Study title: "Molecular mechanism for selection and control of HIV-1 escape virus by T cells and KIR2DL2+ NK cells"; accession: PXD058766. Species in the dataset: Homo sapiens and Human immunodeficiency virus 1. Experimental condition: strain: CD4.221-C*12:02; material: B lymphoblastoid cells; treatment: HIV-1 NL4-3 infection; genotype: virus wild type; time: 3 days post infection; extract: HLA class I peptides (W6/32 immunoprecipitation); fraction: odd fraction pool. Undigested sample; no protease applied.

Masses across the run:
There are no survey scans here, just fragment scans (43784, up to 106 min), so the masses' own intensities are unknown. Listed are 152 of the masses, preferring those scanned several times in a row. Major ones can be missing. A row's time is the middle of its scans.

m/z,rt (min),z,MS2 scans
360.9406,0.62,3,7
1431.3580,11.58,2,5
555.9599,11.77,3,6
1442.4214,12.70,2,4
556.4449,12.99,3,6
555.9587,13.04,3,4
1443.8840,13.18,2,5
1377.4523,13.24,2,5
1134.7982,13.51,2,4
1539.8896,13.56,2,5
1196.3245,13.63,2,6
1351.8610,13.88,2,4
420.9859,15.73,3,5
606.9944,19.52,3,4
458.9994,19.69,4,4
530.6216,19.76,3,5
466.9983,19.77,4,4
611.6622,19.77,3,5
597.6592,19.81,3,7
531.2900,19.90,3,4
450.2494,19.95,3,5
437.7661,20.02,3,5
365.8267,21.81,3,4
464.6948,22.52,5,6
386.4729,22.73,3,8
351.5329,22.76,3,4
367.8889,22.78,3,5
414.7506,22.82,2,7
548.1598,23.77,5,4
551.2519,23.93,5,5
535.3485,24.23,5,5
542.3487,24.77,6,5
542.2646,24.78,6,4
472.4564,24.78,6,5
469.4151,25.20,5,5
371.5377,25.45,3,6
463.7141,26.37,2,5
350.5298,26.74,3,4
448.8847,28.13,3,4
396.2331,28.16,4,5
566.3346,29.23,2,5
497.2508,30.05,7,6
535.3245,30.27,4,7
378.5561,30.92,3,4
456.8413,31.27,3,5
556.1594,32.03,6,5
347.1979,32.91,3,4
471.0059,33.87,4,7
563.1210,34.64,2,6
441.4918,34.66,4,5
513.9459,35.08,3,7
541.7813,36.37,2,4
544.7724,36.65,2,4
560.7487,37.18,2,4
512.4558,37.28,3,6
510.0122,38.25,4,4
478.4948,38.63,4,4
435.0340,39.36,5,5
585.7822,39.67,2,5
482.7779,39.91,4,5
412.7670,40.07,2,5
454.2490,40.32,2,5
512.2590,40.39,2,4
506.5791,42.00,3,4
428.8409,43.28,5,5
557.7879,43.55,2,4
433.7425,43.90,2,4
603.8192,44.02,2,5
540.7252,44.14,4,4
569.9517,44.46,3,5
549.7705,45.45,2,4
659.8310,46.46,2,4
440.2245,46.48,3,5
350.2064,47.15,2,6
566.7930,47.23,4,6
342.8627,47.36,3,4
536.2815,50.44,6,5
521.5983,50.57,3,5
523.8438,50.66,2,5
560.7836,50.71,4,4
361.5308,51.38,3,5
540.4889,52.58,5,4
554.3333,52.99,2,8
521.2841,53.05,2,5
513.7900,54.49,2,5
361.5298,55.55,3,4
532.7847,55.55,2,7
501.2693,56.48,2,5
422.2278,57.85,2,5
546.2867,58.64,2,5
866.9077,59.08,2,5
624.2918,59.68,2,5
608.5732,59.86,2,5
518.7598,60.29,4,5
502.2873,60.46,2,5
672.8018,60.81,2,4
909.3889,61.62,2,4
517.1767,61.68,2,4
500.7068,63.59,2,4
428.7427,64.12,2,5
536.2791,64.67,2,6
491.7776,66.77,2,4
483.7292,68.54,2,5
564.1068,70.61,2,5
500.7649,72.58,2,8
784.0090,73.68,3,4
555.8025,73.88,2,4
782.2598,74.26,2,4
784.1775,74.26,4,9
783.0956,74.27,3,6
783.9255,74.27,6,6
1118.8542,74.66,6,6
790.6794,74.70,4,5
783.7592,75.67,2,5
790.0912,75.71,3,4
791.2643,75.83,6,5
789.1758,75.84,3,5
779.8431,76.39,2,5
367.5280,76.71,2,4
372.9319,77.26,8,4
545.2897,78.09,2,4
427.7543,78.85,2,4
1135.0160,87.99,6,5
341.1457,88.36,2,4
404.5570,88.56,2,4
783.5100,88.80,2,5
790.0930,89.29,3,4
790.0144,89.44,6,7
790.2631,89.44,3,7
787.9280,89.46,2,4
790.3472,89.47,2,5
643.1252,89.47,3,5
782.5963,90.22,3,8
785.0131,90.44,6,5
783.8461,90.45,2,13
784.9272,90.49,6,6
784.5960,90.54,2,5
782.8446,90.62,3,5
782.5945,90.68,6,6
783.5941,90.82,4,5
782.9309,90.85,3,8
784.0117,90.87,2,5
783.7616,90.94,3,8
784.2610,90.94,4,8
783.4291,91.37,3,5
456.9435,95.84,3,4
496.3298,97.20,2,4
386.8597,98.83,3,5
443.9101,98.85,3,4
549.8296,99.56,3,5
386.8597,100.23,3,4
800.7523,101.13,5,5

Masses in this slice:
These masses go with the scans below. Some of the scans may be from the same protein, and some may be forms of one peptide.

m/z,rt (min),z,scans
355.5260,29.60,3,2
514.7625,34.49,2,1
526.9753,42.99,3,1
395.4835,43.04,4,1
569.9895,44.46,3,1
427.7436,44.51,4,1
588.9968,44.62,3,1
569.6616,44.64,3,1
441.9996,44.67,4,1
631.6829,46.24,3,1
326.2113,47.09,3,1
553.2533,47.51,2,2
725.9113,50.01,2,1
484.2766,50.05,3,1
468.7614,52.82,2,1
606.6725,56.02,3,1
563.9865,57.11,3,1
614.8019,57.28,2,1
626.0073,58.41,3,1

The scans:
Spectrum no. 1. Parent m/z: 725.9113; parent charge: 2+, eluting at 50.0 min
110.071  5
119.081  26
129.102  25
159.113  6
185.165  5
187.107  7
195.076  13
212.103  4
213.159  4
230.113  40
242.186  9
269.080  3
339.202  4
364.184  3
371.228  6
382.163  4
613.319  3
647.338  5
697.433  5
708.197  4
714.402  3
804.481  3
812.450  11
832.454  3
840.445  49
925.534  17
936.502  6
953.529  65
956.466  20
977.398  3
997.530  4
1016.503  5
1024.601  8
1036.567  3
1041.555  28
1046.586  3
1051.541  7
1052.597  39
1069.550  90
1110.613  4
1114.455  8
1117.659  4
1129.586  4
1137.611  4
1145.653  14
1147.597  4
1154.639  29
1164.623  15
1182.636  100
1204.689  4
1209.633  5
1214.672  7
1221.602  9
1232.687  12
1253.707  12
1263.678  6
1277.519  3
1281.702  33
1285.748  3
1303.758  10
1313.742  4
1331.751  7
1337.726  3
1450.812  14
Interpreted peaks: 804.481 is y_8+, 1209.633 is y_11+, 1337.726 is y_12+, 242.186 is b_2+, 371.228 is b_3+, 647.338 is b_5+, 832.454 is b_7+, 1046.586 is b_9+, 1145.653 is b_10+, 1232.687 is b_11+, 1331.751 is b_12+, 1214.672 is b_11-H2O+, 1313.742 is b_12-H2O+, 1117.659 is a_10+, 1204.689 is a_11+, 1303.758 is a_12+, 1450.812 is precursor+
Leading candidate: LKEFEGKTLVSVT [90%]
Protein: Heat shock protein HSP 90-alpha (HSP90AA1, P07900) (or a close relative)

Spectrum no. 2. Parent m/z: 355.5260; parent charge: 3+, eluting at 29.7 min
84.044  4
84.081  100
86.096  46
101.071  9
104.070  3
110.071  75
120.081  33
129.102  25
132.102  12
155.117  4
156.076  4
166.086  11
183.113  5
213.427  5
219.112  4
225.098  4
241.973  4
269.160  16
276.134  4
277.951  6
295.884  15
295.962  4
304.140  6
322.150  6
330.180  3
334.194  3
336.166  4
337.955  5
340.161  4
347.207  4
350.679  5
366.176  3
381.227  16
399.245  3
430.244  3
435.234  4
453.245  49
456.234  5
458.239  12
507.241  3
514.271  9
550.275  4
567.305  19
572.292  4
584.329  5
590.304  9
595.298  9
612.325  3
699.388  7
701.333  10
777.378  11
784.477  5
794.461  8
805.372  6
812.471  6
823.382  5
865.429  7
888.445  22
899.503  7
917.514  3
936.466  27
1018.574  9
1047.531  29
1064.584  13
Interpreted peaks: 132.102 is y_1+, 269.160 is y_2+, 453.245 is y_4+, 590.304 is y_5+, 865.429 is y_7+, 936.466 is y_8+, 347.207 is b_3+, 612.325 is b_5+, 435.234 is y_4-H2O+, 572.292 is y_5-H2O+, 701.333 is y_6-NH3+, 350.679 is y_6-H2O++, 183.113 is b_2-NH3+, 330.180 is b_3-NH3+, 458.239 is b_4-NH3+, 595.298 is b_5-NH3+, 584.329 is a_5+, 219.112 is internal AF, 225.098 is internal SH, 276.134 is internal FQ, 304.140 is internal HPS-H2O, 322.150 is internal HPS, 84.044 is Q-NH3 immonium, 84.081 is K-NH3 immonium, 86.096 is L/I immonium, 101.071 is Q immonium, 110.071 is H immonium, 120.081 is F immonium
Leading candidate: KAFQHPSHL [99%]
Protein: Zinc finger protein 317 (ZNF317, Q96PQ6)

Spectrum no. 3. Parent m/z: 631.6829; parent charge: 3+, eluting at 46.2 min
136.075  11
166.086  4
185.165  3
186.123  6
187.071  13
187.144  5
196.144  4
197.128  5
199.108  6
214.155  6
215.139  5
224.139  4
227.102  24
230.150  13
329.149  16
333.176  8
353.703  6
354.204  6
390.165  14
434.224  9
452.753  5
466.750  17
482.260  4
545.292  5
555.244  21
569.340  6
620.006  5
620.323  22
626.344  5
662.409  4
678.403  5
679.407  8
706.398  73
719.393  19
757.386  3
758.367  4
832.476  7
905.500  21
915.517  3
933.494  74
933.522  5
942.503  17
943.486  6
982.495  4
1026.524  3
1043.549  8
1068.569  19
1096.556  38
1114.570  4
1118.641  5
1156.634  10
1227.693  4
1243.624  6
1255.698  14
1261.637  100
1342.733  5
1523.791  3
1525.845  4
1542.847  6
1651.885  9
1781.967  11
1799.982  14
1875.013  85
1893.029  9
Interpreted peaks: 333.176 is y_3+, 434.224 is y_4+, 620.323 is y_6+, 719.393 is y_7+, 832.476 is y_8+, 933.522 is y_9+, 1118.641 is y_11+, 1523.791 is y_14+, 1651.885 is y_15+, 187.071 is y_2-H2O+, 915.517 is y_9-H2O+, 224.139 is b_2-H2O+, 482.260 is b_4-NH3+, 757.386 is b_6-H2O+, 758.367 is b_6-NH3+, 942.503 is b_8-H2O+, 943.486 is b_8-NH3+, 1043.549 is b_9-H2O+, 1156.634 is b_10-H2O+, 1255.698 is b_11-H2O+, 1342.733 is b_12-H2O+, 1542.847 is b_14-H2O+, 1799.982 is b_16-H2O+, 214.155 is a_2+, 1893.029 is precursor+
Leading candidate: QLKEFEGKTLVSVTKEG [99%]
Protein: Heat shock protein HSP 90-alpha (HSP90AA1, P07900)

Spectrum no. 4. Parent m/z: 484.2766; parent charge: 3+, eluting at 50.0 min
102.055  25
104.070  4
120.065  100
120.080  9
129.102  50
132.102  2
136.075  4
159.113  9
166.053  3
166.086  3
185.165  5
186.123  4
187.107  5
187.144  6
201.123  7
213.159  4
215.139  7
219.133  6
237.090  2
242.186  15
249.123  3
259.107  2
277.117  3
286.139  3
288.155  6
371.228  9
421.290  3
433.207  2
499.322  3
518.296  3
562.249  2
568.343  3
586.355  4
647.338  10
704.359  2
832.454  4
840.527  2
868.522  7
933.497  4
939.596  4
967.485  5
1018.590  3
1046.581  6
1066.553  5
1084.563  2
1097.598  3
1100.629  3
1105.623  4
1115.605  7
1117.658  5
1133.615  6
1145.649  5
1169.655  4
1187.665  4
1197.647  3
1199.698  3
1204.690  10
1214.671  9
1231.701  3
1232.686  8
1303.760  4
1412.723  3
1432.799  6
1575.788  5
Same neutral mass as scan 1, in a different charge state and at about the same time. Recurring here: that scan's b_2+, b_3+, b_5+, b_7+, b_9+, b_10+ and b_11+.
Interpreted peaks: 120.065 is y_1+, 219.133 is y_2+, 242.186 is b_2+, 371.228 is b_3+, 518.296 is b_4+, 647.338 is b_5+, 704.359 is b_6+, 832.454 is b_7+, 933.497 is b_8+, 1046.581 is b_9+, 1145.649 is b_10+, 1232.686 is b_11+, 102.055 is y_1-H2O+, 201.123 is y_2-H2O+, 288.155 is y_3-H2O+, 1214.671 is b_11-H2O+, 1018.590 is a_9+, 1117.658 is a_10+, 1204.690 is a_11+, 159.113 is internal VS-CO, 185.165 is internal LV-CO, 186.123 is internal GK, 187.107 is internal VS, 187.144 is internal TL-CO, 213.159 is internal LV, 215.139 is internal TL, 249.123 is internal EF-CO, 259.107 is internal EF-H2O, 277.117 is internal EF, 120.080 is F immonium
Leading candidate: LKEFEGKTLVSVT [99%]
Protein: Heat shock protein HSP 90-alpha (HSP90AA1, P07900) (or a close relative)

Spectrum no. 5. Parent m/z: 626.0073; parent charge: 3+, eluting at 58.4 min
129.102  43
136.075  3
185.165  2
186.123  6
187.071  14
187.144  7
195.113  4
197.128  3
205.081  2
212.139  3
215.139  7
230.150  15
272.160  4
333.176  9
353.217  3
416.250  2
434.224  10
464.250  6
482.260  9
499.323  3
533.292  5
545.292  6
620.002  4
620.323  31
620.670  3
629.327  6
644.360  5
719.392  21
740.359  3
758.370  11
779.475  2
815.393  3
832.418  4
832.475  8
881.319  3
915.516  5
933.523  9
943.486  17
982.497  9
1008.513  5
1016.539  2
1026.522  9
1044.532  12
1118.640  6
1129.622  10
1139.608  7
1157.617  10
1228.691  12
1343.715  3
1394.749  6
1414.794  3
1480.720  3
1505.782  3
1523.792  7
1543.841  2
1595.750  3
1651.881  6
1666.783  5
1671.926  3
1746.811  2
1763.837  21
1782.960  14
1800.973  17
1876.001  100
Compared with scan 3, this peptide measures about 17.03 Da lighter. Shared peaks include that scan's y_4+, y_6+, y_7+, y_8+, y_9+, y_11+, y_14+ and y_15+.
Interpreted peaks: 205.081 is y_2+, 333.176 is y_3+, 434.224 is y_4+, 533.292 is y_5+, 620.323 is y_6+, 719.392 is y_7+, 832.475 is y_8+, 933.523 is y_9+, 1118.640 is y_11+, 1394.749 is y_13+, 1523.792 is y_14+, 1651.881 is y_15+, 353.217 is b_3+, 482.260 is b_4+, 629.327 is b_5+, 758.370 is b_6+, 815.393 is b_7+, 943.486 is b_8+, 1044.532 is b_9+, 1157.617 is b_10+, 1343.715 is b_12+, 1543.841 is b_14+, 1671.926 is b_15+, 1800.973 is b_16+, 187.071 is y_2-H2O+, 915.516 is y_9-H2O+, 1505.782 is y_14-H2O+, 464.250 is b_4-H2O+, 740.359 is b_6-H2O+, 1026.522 is b_9-H2O+, 1139.608 is b_10-H2O+, 1782.960 is b_16-H2O+, 197.128 is a_2+, 1016.539 is a_9+, 1129.622 is a_10+, 620.002 is precursor-H2O+++, 1876.001 is precursor+, 186.123 is internal GK, 187.144 is internal TL-CO, 212.139 is internal KT-H2O, 215.139 is internal TL, 230.150 is internal KT, 416.250 is internal SVTK
Leading candidate: (-17.03)-QLKEFEGKTLVSVTKEG [99%]
Protein: Heat shock protein HSP 90-alpha (HSP90AA1, P07900)

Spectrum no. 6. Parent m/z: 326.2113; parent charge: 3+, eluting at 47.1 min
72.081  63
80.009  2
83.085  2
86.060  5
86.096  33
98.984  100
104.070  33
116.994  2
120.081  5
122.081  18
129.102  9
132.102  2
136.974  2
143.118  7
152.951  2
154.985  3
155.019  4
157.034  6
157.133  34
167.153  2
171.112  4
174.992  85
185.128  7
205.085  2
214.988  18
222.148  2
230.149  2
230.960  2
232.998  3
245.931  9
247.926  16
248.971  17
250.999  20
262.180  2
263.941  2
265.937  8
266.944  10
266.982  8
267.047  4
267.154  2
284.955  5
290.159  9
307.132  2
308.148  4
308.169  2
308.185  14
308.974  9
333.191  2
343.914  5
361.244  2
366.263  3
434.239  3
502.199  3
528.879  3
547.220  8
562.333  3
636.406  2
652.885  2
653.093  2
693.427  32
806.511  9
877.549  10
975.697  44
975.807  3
Interpreted peaks: 132.102 is y_1+, 361.244 is y_3+, 636.406 is y_5+, 693.427 is y_6+, 806.511 is y_7+, 877.549 is y_8+, 171.112 is b_2+, 143.118 is a_2+, 333.191 is internal GFK, 434.239 is internal GFKT, 72.081 is V immonium, 86.096 is L/I immonium, 120.081 is F immonium
Leading candidate: VAIGFKTKL [99%]
Protein: Surfeit locus protein 4 (SURF4, O15260)

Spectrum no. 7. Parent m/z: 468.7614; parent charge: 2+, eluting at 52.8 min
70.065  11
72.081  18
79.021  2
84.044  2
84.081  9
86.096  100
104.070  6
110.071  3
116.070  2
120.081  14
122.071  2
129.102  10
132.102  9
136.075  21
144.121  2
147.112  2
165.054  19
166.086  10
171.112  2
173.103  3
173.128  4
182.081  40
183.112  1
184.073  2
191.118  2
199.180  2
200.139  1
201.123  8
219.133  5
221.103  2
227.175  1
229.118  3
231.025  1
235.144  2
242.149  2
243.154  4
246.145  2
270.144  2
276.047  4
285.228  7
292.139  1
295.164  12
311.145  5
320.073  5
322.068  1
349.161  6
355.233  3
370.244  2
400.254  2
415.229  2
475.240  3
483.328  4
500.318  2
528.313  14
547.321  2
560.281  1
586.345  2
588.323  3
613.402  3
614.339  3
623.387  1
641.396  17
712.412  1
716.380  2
Interpreted peaks: 132.102 is y_1+, 246.145 is y_2+, 200.139 is b_2+, 547.321 is b_5+, 229.118 is y_2-NH3+, 183.112 is b_2-NH3+, 586.345 is b_6-H2O+, 84.081 is K-NH3 immonium, 86.096 is L/I immonium, 120.081 is F immonium
Leading candidate: KAFSIGSNL [95%]
Protein: Zinc finger protein 317 (ZNF317, Q96PQ6)

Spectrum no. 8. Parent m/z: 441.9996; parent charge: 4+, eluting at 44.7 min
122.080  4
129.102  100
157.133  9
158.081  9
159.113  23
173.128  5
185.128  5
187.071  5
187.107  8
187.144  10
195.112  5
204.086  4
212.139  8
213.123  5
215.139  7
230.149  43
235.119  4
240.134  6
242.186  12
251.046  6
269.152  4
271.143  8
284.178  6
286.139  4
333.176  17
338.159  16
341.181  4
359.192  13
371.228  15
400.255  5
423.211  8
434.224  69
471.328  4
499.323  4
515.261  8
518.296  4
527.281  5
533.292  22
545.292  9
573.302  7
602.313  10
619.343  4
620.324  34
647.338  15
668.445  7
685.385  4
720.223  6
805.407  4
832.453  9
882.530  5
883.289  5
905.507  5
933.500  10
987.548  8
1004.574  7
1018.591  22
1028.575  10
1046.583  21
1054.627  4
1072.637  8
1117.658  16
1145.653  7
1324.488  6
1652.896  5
Relative to scan 3, the neutral mass is about 128.06 Da lighter. The peaks in common include that scan's y_3+, y_4+ and y_6+.
Interpreted peaks: 333.176 is y_3+, 434.224 is y_4+, 533.292 is y_5+, 620.324 is y_6+, 242.186 is b_2+, 371.228 is b_3+, 518.296 is b_4+, 647.338 is b_5+, 832.453 is b_7+, 933.500 is b_8+, 1046.583 is b_9+, 1145.653 is b_10+, 187.071 is y_2-H2O+, 602.313 is y_6-H2O+, 1028.575 is b_9-H2O+, 619.343 is a_5+, 905.507 is a_8+, 1018.591 is a_9+, 1117.658 is a_10+, 341.181 is internal TKE-H2O, 359.192 is internal TKE, 400.255 is internal GKTL
Leading candidate: LKEFEGKTLVSVTKEG [98%]
Protein: Heat shock protein HSP 90-alpha (HSP90AA1, P07900)

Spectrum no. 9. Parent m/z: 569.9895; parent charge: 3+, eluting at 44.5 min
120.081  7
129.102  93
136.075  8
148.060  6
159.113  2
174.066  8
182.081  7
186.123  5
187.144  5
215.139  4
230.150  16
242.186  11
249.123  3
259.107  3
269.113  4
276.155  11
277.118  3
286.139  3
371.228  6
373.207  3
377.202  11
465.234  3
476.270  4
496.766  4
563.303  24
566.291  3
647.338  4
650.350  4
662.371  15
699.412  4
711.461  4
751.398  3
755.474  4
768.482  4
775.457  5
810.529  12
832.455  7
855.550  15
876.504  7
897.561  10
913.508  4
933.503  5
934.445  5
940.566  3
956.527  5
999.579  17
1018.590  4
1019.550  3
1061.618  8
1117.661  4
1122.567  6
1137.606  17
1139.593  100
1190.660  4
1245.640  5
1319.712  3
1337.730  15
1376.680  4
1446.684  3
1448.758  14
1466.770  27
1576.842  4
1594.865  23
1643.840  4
Relative to scan 8, this peptide measures about 57.02 Da lighter. The peaks in common include scan 8's b_2+, b_3+, b_5+, b_7+ and b_8+. Moved by the same mass: scan 8's y_3+ to 276.155 (y_2+ here), y_4+ to 377.202 (y_3+ here), y_5+ to 476.270 (y_4+ here), y_6+ to 563.303 (y_5+ here).
Interpreted peaks: 148.060 is y_1+, 276.155 is y_2+, 377.202 is y_3+, 476.270 is y_4+, 563.303 is y_5+, 662.371 is y_6+, 775.457 is y_7+, 876.504 is y_8+, 1061.618 is y_10+, 1190.660 is y_11+, 1337.730 is y_12+, 1466.770 is y_13+, 1594.865 is y_14+, 242.186 is b_2+, 371.228 is b_3+, 647.338 is b_5+, 832.455 is b_7+, 933.503 is b_8+, 1319.712 is y_12-H2O+, 1448.758 is y_13-H2O+, 1576.842 is y_14-H2O+, 120.081 is F immonium
Leading candidate: LKEFEGKTLVSVTKE [99%]
Protein: Heat shock protein HSP 90-alpha (HSP90AA1, P07900) (or a close relative)

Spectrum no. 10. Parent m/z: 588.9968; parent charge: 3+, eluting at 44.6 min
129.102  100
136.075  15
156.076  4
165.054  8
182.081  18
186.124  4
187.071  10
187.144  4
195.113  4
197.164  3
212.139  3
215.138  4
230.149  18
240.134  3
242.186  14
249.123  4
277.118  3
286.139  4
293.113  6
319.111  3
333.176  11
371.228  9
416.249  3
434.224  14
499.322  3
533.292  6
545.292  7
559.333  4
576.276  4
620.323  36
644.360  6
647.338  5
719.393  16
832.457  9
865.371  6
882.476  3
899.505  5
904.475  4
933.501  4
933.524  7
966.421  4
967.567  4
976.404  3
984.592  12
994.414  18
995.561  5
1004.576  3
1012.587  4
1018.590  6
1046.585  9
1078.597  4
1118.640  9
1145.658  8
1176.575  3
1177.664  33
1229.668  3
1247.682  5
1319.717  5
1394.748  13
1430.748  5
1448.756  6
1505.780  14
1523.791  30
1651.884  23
Same neutral mass as scan 8, at another charge and at about the same time. Recurring here: that scan's b_7+, b_8+, b_9+, b_10+, y_3+, y_4+, y_5+ and y_6+.
Interpreted peaks: 333.176 is y_3+, 434.224 is y_4+, 533.292 is y_5+, 620.323 is y_6+, 719.393 is y_7+, 933.524 is y_9+, 1118.640 is y_11+, 1247.682 is y_12+, 1394.748 is y_13+, 1523.791 is y_14+, 1651.884 is y_15+, 242.186 is b_2+, 371.228 is b_3+, 647.338 is b_5+, 832.457 is b_7+, 933.501 is b_8+, 1046.585 is b_9+, 1145.658 is b_10+, 187.071 is y_2-H2O+, 1229.668 is y_12-H2O+, 1505.780 is y_14-H2O+, 1018.590 is a_9+, 186.124 is internal GK, 187.144 is internal TL-CO, 212.139 is internal KT-H2O, 215.138 is internal TL, 230.149 is internal KT, 249.123 is internal EF-CO, 277.118 is internal EF, 416.249 is internal SVTK
Leading candidate: LKEFEGKTLVSVTKEG [99%]
Protein: Heat shock protein HSP 90-alpha (HSP90AA1, P07900)

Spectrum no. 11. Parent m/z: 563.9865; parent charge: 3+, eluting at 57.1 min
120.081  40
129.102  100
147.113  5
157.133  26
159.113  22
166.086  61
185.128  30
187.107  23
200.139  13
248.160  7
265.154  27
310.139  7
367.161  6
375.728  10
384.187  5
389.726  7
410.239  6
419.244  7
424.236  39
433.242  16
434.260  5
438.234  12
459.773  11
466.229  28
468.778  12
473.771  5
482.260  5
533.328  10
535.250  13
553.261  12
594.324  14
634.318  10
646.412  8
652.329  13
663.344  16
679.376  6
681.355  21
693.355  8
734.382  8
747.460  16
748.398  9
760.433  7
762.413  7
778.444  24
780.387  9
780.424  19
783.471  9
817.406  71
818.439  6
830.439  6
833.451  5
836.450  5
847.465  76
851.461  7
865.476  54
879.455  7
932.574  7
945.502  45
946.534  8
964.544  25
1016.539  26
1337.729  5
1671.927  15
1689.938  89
Against scan 5, this peptide measures about 186.06 Da lighter. Shared peaks include that scan's b_4+. Moved by the same mass: scan 5's y_3+ to 147.113 (y_1+ here), y_4+ to 248.160 (y_2+ here), y_6+ to 434.260 (y_4+ here), y_7+ to 533.328 (y_5+ here), y_8+ to 646.412 (y_6+ here).
Interpreted peaks: 147.113 is y_1+, 248.160 is y_2+, 434.260 is y_4+, 533.328 is y_5+, 646.412 is y_6+, 747.460 is y_7+, 932.574 is y_9+, 1337.729 is y_12+, 482.260 is b_4+, 129.102 is y_1-H2O+, 1689.938 is precursor+, 120.081 is F immonium
Leading candidate: (-17.03)-QLKEFEGKTLVSVTK [90%]
Protein: Heat shock protein HSP 90-alpha (HSP90AA1, P07900) (or a close relative)

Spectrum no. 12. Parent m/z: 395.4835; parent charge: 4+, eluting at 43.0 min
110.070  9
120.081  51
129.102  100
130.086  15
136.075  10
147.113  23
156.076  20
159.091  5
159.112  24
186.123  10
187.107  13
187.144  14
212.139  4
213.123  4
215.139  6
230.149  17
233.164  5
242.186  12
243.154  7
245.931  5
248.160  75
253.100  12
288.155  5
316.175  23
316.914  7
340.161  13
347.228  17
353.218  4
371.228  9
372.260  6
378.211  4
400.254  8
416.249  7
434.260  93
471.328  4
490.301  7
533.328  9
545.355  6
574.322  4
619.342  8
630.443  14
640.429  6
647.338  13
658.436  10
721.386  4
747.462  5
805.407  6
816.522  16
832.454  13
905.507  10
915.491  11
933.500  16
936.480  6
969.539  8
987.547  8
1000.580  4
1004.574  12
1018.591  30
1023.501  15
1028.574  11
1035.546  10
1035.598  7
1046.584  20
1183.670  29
Compared with scan 1, the neutral mass is about 128.10 Da heavier. Recurring here: scan 1's b_2+, b_3+, b_5+, b_7+ and b_9+.
Interpreted peaks: 147.113 is y_1+, 248.160 is y_2+, 347.228 is y_3+, 434.260 is y_4+, 533.328 is y_5+, 747.462 is y_7+, 242.186 is b_2+, 371.228 is b_3+, 647.338 is b_5+, 832.454 is b_7+, 933.500 is b_8+, 1046.584 is b_9+, 129.102 is y_1-H2O+, 130.086 is y_1-NH3+, 230.149 is y_2-H2O+, 416.249 is y_4-H2O+, 353.218 is b_3-H2O+, 915.491 is b_8-H2O+, 1028.574 is b_9-H2O+, 619.342 is a_5+, 905.507 is a_8+, 1018.591 is a_9+, 159.112 is internal VS-CO, 186.123 is internal GK, 187.107 is internal VS, 187.144 is internal TL-CO, 215.139 is internal TL, 288.155 is internal SVT, 400.254 is internal GKTL, 120.081 is F immonium
Leading candidate: LKEFEGKTLVSVTK [99%]
Protein: Heat shock protein HSP 90-alpha (HSP90AA1, P07900) (or a close relative)

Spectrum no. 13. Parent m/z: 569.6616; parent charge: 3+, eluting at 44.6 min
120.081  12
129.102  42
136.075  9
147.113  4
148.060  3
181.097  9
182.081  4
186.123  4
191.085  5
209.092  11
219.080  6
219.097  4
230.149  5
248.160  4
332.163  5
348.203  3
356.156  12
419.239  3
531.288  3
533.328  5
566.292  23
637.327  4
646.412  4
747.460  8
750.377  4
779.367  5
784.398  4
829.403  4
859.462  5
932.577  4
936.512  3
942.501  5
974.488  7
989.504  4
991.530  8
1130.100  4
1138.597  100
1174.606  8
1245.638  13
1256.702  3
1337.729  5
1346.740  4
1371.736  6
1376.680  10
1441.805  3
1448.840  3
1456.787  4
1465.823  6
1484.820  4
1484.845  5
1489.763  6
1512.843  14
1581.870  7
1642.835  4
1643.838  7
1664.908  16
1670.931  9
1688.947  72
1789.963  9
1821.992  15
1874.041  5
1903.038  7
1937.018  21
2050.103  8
Relative to scan 11, the neutral mass is about 17.03 Da heavier. Shared peaks include scan 11's y_1+, y_2+, y_5+, y_6+, y_7+, y_9+ and y_12+.
Interpreted peaks: 147.113 is y_1+, 248.160 is y_2+, 533.328 is y_5+, 646.412 is y_6+, 747.460 is y_7+, 932.577 is y_9+, 1337.729 is y_12+, 1465.823 is y_13+, 531.288 is b_9++, 129.102 is y_1-H2O+, 230.149 is y_2-H2O+, 942.501 is b_8-H2O+, 1441.805 is b_13-H2O+, 120.081 is F immonium
Leading candidate: QLKEFEGKTLVSVTK [90%]
Protein: Heat shock protein HSP 90-alpha (HSP90AA1, P07900) (or a close relative)

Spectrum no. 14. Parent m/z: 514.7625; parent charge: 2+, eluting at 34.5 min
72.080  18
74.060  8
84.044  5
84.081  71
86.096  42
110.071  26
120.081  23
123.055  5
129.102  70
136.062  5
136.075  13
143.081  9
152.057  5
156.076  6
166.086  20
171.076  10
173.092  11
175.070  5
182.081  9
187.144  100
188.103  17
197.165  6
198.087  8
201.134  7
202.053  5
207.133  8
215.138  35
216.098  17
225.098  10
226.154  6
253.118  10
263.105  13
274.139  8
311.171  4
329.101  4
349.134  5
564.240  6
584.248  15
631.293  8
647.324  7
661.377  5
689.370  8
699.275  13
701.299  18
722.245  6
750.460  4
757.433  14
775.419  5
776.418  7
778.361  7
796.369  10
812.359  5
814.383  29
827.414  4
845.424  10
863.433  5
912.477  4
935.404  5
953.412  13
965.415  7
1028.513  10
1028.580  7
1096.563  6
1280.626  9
Interpreted peaks: 166.086 is y_1+, 253.118 is y_2+, 564.240 is y_5+, 701.299 is y_6+, 814.383 is y_7+, 215.138 is b_2+, 689.370 is b_6+, 863.433 is b_8+, 796.369 is y_7-H2O+, 845.424 is b_8-H2O+, 74.060 is a_1+, 187.144 is a_2+, 661.377 is a_6+, 1028.513 is precursor+, 175.070 is internal SS, 225.098 is internal HS, 86.096 is L/I immonium, 110.071 is H immonium, 120.081 is F immonium
Leading candidate: TIIHSHSSF [99%]
Protein: Phosphatidylinositol N-acetylglucosaminyltransferase subunit A (PIGA, P37287)

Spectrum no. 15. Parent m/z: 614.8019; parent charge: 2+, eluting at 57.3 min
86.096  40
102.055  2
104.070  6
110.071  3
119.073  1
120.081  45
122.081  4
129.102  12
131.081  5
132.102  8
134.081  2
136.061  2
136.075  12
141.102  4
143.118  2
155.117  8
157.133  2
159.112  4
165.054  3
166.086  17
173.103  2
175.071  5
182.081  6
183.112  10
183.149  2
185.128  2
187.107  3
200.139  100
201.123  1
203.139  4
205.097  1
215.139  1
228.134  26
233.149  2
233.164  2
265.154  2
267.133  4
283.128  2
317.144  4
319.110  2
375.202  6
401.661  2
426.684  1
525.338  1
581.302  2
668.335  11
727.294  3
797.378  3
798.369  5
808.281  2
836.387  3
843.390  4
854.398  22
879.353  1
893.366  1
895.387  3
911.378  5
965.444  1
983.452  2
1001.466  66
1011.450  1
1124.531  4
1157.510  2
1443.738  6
Interpreted peaks: 166.086 is y_1+, 267.133 is y_2+, 581.302 is y_5+, 668.335 is y_6+, 797.378 is y_7+, 854.398 is y_8+, 1001.466 is y_9+, 228.134 is b_2+, 375.202 is b_3+, 836.387 is y_8-H2O+, 983.452 is y_9-H2O+, 200.139 is a_2+, 205.097 is internal FG, 86.096 is L/I immonium, 102.055 is E immonium, 120.081 is F immonium
Leading candidate: NIFGESRASTF [99%]
Protein: Protein kinase C delta type (PRKCD, Q05655)

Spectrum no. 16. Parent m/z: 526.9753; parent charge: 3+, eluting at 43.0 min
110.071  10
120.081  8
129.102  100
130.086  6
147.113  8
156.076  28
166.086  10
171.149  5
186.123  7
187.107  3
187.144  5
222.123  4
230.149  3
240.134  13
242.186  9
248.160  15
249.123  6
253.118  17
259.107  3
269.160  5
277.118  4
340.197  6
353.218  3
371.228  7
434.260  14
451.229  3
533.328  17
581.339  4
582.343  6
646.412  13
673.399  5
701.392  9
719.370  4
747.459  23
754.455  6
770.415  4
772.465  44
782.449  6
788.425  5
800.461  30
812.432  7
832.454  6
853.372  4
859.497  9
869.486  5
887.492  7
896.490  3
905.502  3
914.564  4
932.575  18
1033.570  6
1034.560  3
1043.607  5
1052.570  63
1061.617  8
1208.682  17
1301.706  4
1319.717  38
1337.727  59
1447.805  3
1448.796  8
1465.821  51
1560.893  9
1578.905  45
The same neutral mass as scan 12, in a different charge state and at about the same time. Shared peaks include scan 12's b_2+, b_3+, b_7+, y_1+, y_2+, y_4+, y_5+ and y_7+.
Interpreted peaks: 147.113 is y_1+, 248.160 is y_2+, 434.260 is y_4+, 533.328 is y_5+, 646.412 is y_6+, 747.459 is y_7+, 932.575 is y_9+, 1061.617 is y_10+, 1208.682 is y_11+, 1337.727 is y_12+, 1465.821 is y_13+, 242.186 is b_2+, 371.228 is b_3+, 832.454 is b_7+, 129.102 is y_1-H2O+, 130.086 is y_1-NH3+, 230.149 is y_2-H2O+, 914.564 is y_9-H2O+, 1043.607 is y_10-H2O+, 1319.717 is y_12-H2O+, 1447.805 is y_13-H2O+, 1448.796 is y_13-NH3+, 353.218 is b_3-H2O+, 1578.905 is precursor+, 120.081 is F immonium
Leading candidate: LKEFEGKTLVSVTK [99%]
Protein: Heat shock protein HSP 90-alpha (HSP90AA1, P07900) (or a close relative)

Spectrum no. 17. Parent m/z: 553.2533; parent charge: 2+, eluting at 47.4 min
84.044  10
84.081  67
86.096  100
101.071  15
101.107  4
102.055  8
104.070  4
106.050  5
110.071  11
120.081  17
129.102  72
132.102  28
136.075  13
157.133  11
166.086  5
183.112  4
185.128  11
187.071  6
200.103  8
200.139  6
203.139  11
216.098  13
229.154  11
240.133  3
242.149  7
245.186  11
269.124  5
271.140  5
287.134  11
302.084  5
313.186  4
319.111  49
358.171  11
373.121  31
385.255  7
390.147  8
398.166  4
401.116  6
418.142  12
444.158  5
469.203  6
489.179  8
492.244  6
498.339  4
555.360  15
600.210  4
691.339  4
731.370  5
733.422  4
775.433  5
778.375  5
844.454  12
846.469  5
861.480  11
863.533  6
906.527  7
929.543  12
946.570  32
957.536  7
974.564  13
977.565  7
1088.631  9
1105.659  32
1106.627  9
Interpreted peaks: -
Leading candidate: none found
Part of the spectrum fits: KAYEKLQIL (2+), giving 132.102 is y_1+, 200.139 is b_2+, 245.186 is y_2+, 492.244 is b_4+, 733.422 is b_6+, 861.480 is b_7+, 906.527 is y_7+, 974.564 is b_8+, 977.565 is y_8+

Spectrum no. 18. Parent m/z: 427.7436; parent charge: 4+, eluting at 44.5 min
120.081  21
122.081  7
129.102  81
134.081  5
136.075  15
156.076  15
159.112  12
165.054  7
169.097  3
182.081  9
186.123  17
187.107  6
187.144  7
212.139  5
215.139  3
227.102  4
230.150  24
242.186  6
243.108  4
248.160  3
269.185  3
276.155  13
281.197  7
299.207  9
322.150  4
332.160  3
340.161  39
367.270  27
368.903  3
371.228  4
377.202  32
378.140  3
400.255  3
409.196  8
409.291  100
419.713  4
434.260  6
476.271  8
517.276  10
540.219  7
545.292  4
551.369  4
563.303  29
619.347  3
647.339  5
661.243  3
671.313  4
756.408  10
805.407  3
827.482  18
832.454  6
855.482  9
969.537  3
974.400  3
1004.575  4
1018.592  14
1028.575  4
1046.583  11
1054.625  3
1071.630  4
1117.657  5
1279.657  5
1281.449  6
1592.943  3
The same neutral mass as scan 9, at another charge and at about the same time. Shared peaks include scan 9's b_2+, b_3+, b_5+, b_7+, y_2+, y_3+, y_4+ and y_5+.
Interpreted peaks: 276.155 is y_2+, 377.202 is y_3+, 476.271 is y_4+, 563.303 is y_5+, 242.186 is b_2+, 371.228 is b_3+, 647.339 is b_5+, 832.454 is b_7+, 1046.583 is b_9+, 545.292 is y_5-H2O+, 1028.575 is b_9-H2O+, 619.347 is a_5+, 1018.592 is a_9+, 400.255 is internal GKTL, 120.081 is F immonium
Leading candidate: LKEFEGKTLVSVTKE [99%]
Protein: Heat shock protein HSP 90-alpha (HSP90AA1, P07900) (or a close relative)

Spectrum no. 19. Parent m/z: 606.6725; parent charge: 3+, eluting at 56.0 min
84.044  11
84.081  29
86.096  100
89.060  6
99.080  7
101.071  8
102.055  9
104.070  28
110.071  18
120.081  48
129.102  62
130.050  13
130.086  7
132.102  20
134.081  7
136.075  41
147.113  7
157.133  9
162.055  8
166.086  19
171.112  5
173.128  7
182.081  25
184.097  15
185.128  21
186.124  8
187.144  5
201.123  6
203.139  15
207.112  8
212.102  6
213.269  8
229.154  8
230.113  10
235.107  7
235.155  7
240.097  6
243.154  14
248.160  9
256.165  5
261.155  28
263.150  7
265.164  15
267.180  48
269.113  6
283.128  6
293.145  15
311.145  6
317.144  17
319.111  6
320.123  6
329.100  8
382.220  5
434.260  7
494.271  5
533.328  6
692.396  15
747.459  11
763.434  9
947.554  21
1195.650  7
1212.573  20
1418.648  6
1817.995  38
Compared with scan 11, this peptide measures about 128.06 Da heavier. The peaks in common include that scan's y_1+, y_2+, y_4+, y_5+ and y_7+.
Interpreted peaks: 147.113 is y_1+, 248.160 is y_2+, 434.260 is y_4+, 533.328 is y_5+, 747.459 is y_7+, 240.097 is b_2+, 129.102 is y_1-H2O+, 130.086 is y_1-NH3+, 84.044 is a_1+, 212.102 is a_2+, 1817.995 is precursor+, 84.081 is K-NH3 immonium, 86.096 is L/I immonium, 101.071 is Q immonium, 102.055 is E immonium, 120.081 is F immonium
Leading candidate: (-17.03)-QQLKEFEGKTLVSVTK [90%]
Protein: Heat shock protein HSP 90-alpha (HSP90AA1, P07900) (or a close relative)

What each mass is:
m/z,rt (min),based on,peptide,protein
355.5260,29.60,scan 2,KAFQHPSHL,ZNF317
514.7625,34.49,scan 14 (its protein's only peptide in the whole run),TIIHSHSSF,PIGA (rests on one peptide)
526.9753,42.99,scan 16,LKEFEGKTLVSVTK,HSP90AA1 (or a close relative)
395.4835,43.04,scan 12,LKEFEGKTLVSVTK,HSP90AA1 (or a close relative)
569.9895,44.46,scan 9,LKEFEGKTLVSVTKE,HSP90AA1 (or a close relative)
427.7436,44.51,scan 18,LKEFEGKTLVSVTKE,HSP90AA1 (or a close relative)
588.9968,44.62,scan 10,LKEFEGKTLVSVTKEG,HSP90AA1
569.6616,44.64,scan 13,QLKEFEGKTLVSVTK,HSP90AA1 (or a close relative)
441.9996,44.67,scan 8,LKEFEGKTLVSVTKEG,HSP90AA1
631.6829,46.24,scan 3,QLKEFEGKTLVSVTKEG,HSP90AA1
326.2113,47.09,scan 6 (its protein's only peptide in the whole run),VAIGFKTKL,SURF4 (rests on one peptide)
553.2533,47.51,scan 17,unknown,-
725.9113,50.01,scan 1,LKEFEGKTLVSVT,HSP90AA1 (or a close relative)
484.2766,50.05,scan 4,LKEFEGKTLVSVT,HSP90AA1 (or a close relative)
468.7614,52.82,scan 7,KAFSIGSNL,ZNF317
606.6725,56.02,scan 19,(-17.03)-QQLKEFEGKTLVSVTK,HSP90AA1 (or a close relative)
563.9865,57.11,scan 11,(-17.03)-QLKEFEGKTLVSVTK,HSP90AA1 (or a close relative)
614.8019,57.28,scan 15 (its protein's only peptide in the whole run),NIFGESRASTF,PRKCD (rests on one peptide)
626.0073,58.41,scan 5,(-17.03)-QLKEFEGKTLVSVTKEG,HSP90AA1

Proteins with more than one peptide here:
- Scans 1, 3, 4, 5, 8, 9, 10, 11, 12, 13, 16, 18 and 19: 7 peptides of Heat shock protein HSP 90-alpha (HSP90AA1, P07900). These scans cover residues 531-548 of its 732 residues. 5 of the peptides could also come from a close relative.
- Scans 2 and 7: 2 peptides of Zinc finger protein 317 (ZNF317, Q96PQ6). These scans cover residues 341-349 and 537-545 of its 595 residues.